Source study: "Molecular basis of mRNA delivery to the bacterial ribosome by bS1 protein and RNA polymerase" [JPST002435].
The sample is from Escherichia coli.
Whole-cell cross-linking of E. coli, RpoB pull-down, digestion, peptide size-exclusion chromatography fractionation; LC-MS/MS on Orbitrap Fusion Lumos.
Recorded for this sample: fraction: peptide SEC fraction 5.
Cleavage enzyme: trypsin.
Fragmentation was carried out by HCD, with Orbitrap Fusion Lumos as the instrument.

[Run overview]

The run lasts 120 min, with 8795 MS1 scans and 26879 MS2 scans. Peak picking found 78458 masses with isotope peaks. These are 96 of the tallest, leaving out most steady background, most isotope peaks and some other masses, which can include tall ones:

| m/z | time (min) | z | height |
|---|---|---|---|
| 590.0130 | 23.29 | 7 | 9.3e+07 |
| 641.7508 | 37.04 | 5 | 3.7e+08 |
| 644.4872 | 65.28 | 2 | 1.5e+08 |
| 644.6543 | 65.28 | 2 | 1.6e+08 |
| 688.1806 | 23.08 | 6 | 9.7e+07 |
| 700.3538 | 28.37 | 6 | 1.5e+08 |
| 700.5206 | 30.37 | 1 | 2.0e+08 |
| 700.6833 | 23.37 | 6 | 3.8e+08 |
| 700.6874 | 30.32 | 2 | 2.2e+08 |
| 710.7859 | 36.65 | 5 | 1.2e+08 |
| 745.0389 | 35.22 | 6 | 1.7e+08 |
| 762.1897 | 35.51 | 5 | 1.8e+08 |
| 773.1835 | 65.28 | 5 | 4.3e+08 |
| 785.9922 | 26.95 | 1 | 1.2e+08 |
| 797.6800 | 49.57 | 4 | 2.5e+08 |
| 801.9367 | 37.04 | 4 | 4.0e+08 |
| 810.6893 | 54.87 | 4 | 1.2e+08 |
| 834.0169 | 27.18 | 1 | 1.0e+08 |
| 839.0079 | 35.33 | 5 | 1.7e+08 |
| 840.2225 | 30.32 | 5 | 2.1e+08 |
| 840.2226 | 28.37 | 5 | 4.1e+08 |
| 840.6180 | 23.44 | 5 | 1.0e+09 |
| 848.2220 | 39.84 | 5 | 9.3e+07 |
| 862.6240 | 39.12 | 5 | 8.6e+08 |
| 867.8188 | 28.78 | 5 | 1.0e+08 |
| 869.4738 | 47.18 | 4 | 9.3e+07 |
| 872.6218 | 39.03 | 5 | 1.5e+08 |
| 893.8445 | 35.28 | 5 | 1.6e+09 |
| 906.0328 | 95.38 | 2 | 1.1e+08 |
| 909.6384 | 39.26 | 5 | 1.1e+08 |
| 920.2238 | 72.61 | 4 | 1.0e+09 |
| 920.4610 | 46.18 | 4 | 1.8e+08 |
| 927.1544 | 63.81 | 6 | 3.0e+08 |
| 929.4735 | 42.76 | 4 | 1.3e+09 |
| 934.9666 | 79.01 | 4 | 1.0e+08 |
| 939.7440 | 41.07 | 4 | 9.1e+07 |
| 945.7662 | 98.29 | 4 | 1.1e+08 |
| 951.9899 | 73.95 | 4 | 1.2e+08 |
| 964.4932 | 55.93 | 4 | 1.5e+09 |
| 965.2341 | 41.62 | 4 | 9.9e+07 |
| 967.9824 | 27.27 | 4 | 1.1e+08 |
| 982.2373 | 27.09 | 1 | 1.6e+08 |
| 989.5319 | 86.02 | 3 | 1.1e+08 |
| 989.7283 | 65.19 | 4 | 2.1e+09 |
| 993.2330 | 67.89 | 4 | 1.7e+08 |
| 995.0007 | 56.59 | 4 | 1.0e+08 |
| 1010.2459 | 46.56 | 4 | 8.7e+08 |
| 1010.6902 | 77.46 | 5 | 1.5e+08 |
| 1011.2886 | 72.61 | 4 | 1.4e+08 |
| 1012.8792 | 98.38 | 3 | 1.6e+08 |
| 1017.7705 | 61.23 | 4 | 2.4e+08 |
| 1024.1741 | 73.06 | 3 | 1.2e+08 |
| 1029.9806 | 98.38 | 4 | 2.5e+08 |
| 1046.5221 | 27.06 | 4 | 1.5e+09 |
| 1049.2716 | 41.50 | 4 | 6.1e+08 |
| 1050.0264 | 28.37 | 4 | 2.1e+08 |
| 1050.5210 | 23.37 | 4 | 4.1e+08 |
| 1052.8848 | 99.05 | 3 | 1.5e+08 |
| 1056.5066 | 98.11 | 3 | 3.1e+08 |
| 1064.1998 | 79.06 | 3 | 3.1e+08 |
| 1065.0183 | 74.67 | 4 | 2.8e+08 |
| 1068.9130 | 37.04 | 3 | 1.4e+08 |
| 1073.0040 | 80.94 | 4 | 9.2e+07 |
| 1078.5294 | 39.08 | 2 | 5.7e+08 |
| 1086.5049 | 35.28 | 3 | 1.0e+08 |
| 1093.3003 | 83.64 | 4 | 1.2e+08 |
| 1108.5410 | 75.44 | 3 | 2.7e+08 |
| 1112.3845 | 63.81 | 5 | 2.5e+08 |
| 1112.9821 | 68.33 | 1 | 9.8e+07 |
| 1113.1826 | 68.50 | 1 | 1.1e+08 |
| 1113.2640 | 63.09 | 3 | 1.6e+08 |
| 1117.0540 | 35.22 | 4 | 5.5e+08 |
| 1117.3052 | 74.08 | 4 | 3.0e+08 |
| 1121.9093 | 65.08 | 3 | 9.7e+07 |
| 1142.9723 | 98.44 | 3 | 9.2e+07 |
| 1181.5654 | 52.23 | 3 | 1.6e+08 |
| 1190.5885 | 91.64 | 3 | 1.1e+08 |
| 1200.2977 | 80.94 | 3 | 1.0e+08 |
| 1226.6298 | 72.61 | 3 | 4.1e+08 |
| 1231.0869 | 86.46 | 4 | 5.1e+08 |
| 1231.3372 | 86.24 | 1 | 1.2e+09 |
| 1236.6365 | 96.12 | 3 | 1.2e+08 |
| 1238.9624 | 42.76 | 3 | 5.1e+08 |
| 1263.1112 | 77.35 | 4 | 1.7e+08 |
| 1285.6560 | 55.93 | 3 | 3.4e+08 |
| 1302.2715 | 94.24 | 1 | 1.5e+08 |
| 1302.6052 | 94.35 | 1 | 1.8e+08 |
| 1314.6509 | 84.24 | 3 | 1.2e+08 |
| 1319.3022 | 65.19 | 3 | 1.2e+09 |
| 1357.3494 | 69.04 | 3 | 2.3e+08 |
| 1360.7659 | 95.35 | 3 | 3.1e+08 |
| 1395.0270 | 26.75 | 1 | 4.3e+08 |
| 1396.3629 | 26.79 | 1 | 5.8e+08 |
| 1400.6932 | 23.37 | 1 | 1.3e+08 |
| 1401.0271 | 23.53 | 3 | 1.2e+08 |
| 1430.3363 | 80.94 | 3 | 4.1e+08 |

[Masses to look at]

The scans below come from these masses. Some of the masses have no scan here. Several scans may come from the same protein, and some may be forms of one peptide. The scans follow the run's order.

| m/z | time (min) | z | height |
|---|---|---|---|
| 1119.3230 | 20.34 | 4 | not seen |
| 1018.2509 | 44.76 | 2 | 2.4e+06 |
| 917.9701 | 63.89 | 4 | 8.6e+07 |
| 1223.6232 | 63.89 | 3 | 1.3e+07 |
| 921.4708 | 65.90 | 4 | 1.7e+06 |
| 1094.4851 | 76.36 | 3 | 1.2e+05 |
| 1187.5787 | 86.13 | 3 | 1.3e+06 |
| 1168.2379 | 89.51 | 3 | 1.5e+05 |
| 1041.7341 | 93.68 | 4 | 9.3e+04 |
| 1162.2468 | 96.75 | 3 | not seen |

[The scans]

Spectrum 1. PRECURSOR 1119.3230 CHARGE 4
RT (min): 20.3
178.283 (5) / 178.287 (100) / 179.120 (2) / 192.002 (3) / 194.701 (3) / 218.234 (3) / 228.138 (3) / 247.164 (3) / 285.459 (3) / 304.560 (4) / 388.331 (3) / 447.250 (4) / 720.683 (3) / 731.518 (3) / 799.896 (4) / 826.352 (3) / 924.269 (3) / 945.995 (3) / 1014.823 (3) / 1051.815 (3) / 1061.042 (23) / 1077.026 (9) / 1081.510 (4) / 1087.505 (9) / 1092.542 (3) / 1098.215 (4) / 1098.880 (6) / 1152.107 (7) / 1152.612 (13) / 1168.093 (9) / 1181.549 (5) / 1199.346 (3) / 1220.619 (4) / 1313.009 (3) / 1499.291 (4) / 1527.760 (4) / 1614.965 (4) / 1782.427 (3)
First choice: no confident match

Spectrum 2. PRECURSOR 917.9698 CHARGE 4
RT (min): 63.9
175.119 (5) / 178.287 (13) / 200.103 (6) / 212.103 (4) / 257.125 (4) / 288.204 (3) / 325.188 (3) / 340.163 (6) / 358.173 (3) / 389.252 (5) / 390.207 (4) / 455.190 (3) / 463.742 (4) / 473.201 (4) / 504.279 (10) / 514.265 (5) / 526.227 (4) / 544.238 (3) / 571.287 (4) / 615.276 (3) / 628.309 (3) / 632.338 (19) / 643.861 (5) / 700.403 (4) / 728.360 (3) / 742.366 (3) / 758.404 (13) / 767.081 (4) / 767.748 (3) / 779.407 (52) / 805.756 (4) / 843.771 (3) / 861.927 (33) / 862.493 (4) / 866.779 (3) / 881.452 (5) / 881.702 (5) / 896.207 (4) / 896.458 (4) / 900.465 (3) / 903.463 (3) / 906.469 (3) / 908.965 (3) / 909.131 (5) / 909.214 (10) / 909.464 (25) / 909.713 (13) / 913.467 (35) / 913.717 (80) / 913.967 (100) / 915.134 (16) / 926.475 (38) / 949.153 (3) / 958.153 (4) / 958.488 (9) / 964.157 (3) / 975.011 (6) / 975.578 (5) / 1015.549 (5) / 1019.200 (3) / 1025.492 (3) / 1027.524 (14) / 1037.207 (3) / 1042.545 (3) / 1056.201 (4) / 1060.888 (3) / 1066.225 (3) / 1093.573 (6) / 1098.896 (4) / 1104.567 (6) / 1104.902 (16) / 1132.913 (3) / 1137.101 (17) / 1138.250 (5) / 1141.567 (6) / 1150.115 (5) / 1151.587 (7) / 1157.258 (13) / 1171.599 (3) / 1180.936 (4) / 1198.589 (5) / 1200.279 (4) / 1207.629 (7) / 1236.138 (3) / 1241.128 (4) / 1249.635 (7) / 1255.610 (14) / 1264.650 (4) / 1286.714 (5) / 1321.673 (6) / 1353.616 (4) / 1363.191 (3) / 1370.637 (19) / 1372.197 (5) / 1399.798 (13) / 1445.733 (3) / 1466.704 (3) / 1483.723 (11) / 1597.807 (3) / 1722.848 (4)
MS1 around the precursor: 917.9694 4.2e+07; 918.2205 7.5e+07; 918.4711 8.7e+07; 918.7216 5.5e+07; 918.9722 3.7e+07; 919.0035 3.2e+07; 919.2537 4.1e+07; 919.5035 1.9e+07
First choice: AGAGTDAAIDSLKPYLDKGDIIIDGGNTFFQDTIR
Conf.: 99%
Also possible: -
Assignments:
913.97  b_19-18^2
913.72  precursor-17^4
779.41  y_6
926.48  y_7
913.47  precursor-18^4
632.34  y_5
1370.64  y_12
1104.90  y_30^3 isotope
915.13  b_28^3
1027.52  y_8
1255.61  y_11
1157.26  y_32^3
1483.72  y_13
504.28  y_4
1249.64  y_22^2
1207.63  b_24^2
1104.57  y_30^3
1141.57  y_9
1321.67  b_27^2
1093.57  b_22^2
340.16  b_5-18
200.10  b_3
1198.59  y_10
881.45  b_27^3
389.25  y_3
175.12  y_1
1150.12  b_23^2
1372.20  b_28^2
1138.25  y_31^3
514.27  y_8^2
1264.65  b_26^2
473.20  b_6
526.23  b_7-18
390.21  y_6^2
1353.62  y_12-17
257.13  b_4
767.08  b_23^3
571.29  y_9^2
1180.94  y_33^3
1241.13  y_22-17^2
463.74  y_7^2
358.17  b_5
1066.23  y_29^3
964.16  b_29^3
615.28  b_8
1025.49  b_12-18
1236.14  b_25^2
544.24  b_7
288.20  y_2
1363.19  b_28-18^2
742.37  y_13^2
628.31  y_11^2
1042.55  y_28^3
1445.73  b_29^2
455.19  b_6-18
1171.60  b_13
728.36  b_9
1466.70  y_13-17

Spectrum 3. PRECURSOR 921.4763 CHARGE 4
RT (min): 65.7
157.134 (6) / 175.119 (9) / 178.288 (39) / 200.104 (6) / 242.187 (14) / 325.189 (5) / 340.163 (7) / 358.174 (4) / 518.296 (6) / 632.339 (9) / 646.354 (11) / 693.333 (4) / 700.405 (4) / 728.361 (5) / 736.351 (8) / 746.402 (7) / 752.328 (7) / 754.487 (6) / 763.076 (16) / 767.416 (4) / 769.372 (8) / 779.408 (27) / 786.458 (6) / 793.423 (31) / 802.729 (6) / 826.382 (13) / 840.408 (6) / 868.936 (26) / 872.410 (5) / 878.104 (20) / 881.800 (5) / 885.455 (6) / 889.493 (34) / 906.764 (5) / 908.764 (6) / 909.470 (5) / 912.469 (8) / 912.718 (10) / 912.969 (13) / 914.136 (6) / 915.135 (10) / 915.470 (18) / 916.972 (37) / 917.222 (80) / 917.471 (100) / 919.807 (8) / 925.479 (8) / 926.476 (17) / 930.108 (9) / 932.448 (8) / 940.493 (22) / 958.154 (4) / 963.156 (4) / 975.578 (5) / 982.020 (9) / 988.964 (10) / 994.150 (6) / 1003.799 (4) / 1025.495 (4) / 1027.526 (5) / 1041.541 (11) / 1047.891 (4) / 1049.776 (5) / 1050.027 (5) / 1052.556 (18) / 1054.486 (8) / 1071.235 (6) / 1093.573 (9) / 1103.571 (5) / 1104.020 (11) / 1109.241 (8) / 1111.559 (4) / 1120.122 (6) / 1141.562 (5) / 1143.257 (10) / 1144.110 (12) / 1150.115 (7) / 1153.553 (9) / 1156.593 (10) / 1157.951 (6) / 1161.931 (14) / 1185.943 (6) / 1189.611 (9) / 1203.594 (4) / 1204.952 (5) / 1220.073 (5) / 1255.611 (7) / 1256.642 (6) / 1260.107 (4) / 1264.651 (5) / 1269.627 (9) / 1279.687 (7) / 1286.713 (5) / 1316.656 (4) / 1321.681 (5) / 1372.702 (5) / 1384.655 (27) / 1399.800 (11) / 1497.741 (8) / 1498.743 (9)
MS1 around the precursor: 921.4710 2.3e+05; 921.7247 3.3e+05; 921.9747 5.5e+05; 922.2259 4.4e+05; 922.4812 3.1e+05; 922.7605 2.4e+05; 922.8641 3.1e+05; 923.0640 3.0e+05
First choice: no confident match

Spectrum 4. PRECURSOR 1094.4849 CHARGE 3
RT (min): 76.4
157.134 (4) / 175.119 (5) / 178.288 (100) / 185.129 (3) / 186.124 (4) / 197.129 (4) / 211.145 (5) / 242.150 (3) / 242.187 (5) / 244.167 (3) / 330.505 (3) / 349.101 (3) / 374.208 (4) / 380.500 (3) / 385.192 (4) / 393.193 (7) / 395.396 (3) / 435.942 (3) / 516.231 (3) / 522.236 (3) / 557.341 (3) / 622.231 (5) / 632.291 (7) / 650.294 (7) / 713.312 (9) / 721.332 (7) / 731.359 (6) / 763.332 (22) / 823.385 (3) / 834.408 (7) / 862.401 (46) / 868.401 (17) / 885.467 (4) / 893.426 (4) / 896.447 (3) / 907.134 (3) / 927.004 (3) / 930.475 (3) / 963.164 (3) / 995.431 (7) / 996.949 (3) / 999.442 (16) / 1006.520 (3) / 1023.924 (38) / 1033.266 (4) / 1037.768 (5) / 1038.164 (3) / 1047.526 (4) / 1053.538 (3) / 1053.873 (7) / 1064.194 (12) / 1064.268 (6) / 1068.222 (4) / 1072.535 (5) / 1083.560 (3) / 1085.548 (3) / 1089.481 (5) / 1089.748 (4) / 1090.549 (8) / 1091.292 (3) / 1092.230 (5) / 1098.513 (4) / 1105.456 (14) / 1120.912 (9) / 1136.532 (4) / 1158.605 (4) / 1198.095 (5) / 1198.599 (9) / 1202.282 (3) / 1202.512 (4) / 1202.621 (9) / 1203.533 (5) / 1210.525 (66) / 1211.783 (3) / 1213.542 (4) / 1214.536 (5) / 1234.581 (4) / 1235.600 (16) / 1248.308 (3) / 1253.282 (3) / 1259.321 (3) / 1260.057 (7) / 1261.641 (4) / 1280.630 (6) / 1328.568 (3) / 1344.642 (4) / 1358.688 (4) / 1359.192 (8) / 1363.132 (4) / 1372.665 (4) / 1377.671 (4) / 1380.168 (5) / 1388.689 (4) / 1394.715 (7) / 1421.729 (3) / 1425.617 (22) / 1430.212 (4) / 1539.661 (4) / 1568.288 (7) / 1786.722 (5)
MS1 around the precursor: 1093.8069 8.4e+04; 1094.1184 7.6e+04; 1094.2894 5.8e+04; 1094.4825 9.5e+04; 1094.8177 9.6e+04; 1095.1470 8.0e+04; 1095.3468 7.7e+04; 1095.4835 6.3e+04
First choice: VGC[Carbamidomethyl]MLAMVPLYPYSC[Carbamidomethyl]NPDDVMFAQESMR
Conf.: 99%
Also possible: -
Assignments:
1210.53  y_20^2
862.40  b_8
1023.92  y_17^2
1425.62  y_12
763.33  b_7
868.40  y_7
999.44  y_8
1235.60  b_11
1105.46  y_18^2
713.31  y_12^2
721.33  y_6
650.29  y_5
1260.06  y_21^2
632.29  b_6
393.19  y_3
834.41  a_8
1786.72  y_15
211.15  internal PL
175.12  y_1
1214.54  y_10 isotope
1072.54  b_10
622.23  internal PYSC[Carbamidomethyl]N
1213.54  y_10
1539.66  y_13
1098.51  y_9
157.13  internal LA-28
374.21  internal PLY
197.13  internal VP
1328.57  y_11
185.13  internal LA
349.10  internal GC[Carbamidomethyl]M
522.24  y_4

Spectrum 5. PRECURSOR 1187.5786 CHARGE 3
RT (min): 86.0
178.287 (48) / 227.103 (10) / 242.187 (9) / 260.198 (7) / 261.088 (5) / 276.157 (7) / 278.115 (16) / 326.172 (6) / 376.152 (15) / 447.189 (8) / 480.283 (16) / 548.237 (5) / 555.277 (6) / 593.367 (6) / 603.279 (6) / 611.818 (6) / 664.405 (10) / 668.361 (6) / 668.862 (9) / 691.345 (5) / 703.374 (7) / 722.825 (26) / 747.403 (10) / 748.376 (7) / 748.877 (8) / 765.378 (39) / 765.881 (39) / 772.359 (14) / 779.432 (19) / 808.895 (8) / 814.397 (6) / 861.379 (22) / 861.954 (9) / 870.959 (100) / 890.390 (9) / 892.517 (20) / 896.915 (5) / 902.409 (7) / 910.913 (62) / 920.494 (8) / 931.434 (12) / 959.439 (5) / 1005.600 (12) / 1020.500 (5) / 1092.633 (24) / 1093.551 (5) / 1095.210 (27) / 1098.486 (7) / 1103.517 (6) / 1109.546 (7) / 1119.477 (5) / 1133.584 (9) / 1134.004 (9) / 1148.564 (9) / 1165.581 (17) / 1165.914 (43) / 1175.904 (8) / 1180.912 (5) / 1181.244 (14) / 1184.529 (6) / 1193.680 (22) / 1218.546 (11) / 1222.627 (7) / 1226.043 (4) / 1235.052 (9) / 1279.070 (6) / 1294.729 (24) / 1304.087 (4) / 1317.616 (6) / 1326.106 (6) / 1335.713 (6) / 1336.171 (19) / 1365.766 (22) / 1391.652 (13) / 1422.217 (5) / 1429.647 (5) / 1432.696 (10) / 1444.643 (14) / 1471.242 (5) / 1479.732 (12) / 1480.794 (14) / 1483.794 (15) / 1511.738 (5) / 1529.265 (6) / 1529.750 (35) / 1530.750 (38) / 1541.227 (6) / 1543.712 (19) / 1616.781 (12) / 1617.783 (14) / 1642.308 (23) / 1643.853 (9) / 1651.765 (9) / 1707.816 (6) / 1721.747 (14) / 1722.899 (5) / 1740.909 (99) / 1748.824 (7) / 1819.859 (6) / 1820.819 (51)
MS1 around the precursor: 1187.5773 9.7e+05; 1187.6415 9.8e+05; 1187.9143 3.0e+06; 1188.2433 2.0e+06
First choice: YNPEVDTAPHSAFYEVPYDATTSLLDALGYIK
Conf.: 99%
Also possible: -
Assignments:
870.96  y_16^2
1740.91  y_16
910.91  b_16^2
1820.82  b_16
1095.21  y_30^3
1294.73  y_12
1092.63  y_10
1642.31  y_30^2
1365.77  y_13
1193.68  y_11
861.38  b_15^2
892.52  y_8
1336.17  y_24^2
779.43  y_7
278.12  b_2
480.28  y_4
1721.75  b_15
1480.79  y_14
1391.65  b_25^2
1479.73  y_27^2
1005.60  y_9
664.41  y_6
227.10  internal PE
861.95  y_16-18^2
1134.00  b_20^2
1235.05  b_22^2
1643.85  y_15
890.39  b_8
242.19  y_2-18
447.19  internal PYDA
920.49  y_17^2
1098.49  b_19^2
260.20  y_2
1326.11  b_24-18^2
603.28  b_5
1541.23  b_28^2
326.17  internal PEV
1707.82  b_31^2
593.37  y_5
1529.27  y_28^2
1184.53  b_21^2
1422.22  y_26^2
548.24  internal PYDAT
959.44  b_17^2
1429.65  b_13
261.09  b_2-17
1722.90  y_16-18
1226.04  b_22-18^2
Another precursor seems to contribute: DM[Oxidation]IQNHLLQILC[Carbamidomethyl]MIAMSPPSDLSADSIRDEK (3+), giving y_2 276.16, b_3 376.15, y_6 747.40, y_9 1020.50, b_9 1109.55, y_10 1133.58, b_10 1222.63, b_11 1335.71, y_13 1432.70, y_14 1529.75, y_15 1616.78

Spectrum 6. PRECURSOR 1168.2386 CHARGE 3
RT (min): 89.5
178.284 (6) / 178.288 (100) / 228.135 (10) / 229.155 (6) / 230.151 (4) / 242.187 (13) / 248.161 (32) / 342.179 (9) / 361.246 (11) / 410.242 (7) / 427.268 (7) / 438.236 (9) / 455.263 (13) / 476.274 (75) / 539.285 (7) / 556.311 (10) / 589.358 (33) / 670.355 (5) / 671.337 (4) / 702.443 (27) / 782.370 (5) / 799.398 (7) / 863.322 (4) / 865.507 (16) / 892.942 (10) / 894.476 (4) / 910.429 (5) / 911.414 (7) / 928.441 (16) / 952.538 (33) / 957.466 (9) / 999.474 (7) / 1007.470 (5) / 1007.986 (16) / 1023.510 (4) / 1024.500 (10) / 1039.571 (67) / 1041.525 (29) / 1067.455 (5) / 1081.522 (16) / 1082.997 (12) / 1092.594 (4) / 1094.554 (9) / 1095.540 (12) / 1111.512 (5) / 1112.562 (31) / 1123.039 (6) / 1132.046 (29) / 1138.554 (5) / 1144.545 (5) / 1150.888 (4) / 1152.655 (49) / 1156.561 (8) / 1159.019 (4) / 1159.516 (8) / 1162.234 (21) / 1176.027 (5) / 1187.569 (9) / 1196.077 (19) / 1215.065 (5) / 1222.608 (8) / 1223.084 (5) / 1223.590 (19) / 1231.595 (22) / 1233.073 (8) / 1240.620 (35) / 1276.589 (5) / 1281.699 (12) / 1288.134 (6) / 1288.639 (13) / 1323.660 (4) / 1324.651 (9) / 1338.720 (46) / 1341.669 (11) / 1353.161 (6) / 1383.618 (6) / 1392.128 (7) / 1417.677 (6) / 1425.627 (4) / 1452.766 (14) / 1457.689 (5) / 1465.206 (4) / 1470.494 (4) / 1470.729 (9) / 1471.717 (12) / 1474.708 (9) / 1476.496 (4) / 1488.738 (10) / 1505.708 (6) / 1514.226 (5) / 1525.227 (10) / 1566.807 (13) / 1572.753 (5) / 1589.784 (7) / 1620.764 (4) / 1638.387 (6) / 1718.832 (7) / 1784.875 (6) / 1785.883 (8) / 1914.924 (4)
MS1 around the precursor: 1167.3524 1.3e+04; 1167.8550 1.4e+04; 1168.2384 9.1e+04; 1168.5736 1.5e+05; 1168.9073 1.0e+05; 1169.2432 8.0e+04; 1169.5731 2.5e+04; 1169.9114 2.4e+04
First choice: GGLNLTNEELAQTFTEW[Dioxidation]NNGELSSYLIDITK
Conf.: 90%
Also possible: -
Assignments:
476.27  y_4
1039.57  y_9
1152.66  y_10
1338.72  y_12
1240.62  b_12
952.54  y_8
589.36  y_5
248.16  y_2
1112.56  b_11
1132.05  y_19^2
1041.53  b_10
702.44  y_6
1231.60  y_21^2
1162.23  precursor-18^3
1196.08  y_20^2
1223.59  b_12-17
1007.99  y_17^2
865.51  y_7
928.44  b_9
1081.52  y_18^2
1452.77  y_13
1566.81  y_14
1288.64  y_22^2 isotope
455.26  b_5
1281.70  y_11
1471.72  b_14-17
1095.54  b_11-17
1341.67  b_13
361.25  y_3
1488.74  b_14
1024.50  b_10-17
892.94  y_15^2
556.31  b_6
228.14  b_3
1094.55  b_11-18
1187.57  y_20-17^2
1324.65  b_13-17
438.24  b_5-17
342.18  b_4
957.47  y_16^2
1470.73  b_14-18
1222.61  b_12-18
1785.88  y_15 isotope
1589.78  b_15
539.29  b_6-17
999.47  y_17-17^2
911.41  b_9-17
799.40  b_8
427.27  a_5
1718.83  b_16
1288.13  y_22^2
1784.88  y_15
1123.04  y_19-18^2
910.43  b_9-18
782.37  b_8-17
1572.75  b_15-17
670.36  b_7
1223.08  y_21-17^2
230.15  y_2-18
1023.51  b_10-18
1323.66  b_13-18
1465.21  y_25-18^2

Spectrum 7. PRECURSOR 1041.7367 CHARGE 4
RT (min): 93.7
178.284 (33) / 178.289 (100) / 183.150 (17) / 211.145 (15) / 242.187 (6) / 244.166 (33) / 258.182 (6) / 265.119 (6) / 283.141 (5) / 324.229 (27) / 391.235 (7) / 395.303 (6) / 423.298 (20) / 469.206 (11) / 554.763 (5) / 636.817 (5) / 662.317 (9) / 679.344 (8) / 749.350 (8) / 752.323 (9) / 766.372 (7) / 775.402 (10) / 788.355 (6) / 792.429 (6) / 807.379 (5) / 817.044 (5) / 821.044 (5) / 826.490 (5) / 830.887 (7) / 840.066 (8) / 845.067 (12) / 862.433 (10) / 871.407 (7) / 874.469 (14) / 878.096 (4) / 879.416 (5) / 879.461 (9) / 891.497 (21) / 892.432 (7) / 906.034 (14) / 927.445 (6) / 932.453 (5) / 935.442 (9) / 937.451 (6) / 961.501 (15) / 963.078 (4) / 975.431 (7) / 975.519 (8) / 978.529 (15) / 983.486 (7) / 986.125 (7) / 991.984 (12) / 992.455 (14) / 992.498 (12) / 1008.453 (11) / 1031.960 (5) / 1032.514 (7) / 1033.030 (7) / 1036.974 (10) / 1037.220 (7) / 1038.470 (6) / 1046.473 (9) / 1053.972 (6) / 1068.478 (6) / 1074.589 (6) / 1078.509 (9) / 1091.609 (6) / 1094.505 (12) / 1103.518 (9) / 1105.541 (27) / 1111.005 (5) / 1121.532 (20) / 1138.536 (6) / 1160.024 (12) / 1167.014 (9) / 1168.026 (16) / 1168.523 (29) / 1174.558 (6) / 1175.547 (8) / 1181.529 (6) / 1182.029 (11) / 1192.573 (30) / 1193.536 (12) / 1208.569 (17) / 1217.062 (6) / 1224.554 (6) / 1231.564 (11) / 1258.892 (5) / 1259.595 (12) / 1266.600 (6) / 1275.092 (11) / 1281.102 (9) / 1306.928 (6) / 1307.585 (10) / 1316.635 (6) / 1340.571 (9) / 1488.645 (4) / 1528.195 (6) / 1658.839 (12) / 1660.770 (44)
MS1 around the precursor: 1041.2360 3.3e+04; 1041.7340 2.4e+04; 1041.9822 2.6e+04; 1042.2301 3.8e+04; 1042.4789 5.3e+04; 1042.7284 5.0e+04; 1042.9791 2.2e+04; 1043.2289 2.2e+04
First choice: TYLNGDHVTHQDFMLYDALDVVLYM[Oxidation]DPMC[Carbamidomethyl]LDAFPK
Conf.: 35%
Also possible: -
Assignments:
244.17  y_2
1193.54  y_10
1307.59  b_33^3
1078.51  y_9
1167.01  b_20-17^2
1340.57  y_11
752.32  y_12^2
1037.22  precursor-18^4
391.24  y_3
265.12  b_2
1266.60  b_11
1138.54  b_10
817.04  b_21^3

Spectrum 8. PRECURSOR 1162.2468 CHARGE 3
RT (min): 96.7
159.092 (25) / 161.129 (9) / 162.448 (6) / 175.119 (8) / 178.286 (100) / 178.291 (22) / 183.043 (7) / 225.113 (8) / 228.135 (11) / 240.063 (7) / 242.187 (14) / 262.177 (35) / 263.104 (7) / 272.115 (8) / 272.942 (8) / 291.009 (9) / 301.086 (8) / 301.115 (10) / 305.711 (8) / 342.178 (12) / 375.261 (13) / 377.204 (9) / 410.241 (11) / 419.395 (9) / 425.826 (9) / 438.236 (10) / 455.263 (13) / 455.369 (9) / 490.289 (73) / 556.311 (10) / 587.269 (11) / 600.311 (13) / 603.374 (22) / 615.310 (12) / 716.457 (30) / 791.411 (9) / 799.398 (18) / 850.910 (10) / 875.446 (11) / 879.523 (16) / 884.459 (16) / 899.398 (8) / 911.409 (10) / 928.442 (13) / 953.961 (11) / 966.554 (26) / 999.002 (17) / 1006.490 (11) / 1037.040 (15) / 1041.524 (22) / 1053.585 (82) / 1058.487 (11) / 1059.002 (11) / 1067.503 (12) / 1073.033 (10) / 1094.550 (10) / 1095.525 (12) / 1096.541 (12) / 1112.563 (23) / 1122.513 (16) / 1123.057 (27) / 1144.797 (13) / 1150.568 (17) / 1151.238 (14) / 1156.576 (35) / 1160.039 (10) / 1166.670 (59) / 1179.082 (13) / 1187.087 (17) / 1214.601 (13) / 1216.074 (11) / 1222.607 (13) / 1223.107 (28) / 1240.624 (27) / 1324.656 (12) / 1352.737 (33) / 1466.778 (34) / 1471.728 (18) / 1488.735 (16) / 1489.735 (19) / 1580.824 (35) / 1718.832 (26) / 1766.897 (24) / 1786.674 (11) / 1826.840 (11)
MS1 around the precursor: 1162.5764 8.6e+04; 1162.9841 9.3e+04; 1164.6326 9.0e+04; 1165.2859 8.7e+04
First choice: no confident match

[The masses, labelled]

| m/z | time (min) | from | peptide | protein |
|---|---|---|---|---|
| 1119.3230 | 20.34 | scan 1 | unknown | - |
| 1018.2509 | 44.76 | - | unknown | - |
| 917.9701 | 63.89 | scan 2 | AGAGTDAAIDSLKPYLDKGDIIIDGGNTFFQDTIR | gnd |
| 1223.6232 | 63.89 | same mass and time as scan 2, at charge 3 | AGAGTDAAIDSLKPYLDKGDIIIDGGNTFFQDTIR | gnd |
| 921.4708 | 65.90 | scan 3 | unknown | - |
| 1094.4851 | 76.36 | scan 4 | VGC[Carbamidomethyl]MLAMVPLYPYSC[Carbamidomethyl]NPDDVMFAQESMR | bglA |
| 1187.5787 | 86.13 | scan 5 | YNPEVDTAPHSAFYEVPYDATTSLLDALGYIK | frdB |
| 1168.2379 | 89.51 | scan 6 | GGLNLTNEELAQTFTEW[Dioxidation]NNGELSSYLIDITK | gnd |
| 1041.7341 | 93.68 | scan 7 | TYLNGDHVTHQDFMLYDALDVVLYM[Oxidation]DPMC[Carbamidomethyl]LDAFPK (only a guess) | - |
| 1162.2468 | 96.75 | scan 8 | unknown | - |

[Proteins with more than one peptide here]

- Scans 2 and 6: 2 peptides of 6-phosphogluconate dehydrogenase, decarboxylating (gnd, P00350). These scans cover residues 76-110 and 206-236 of its 468 residues.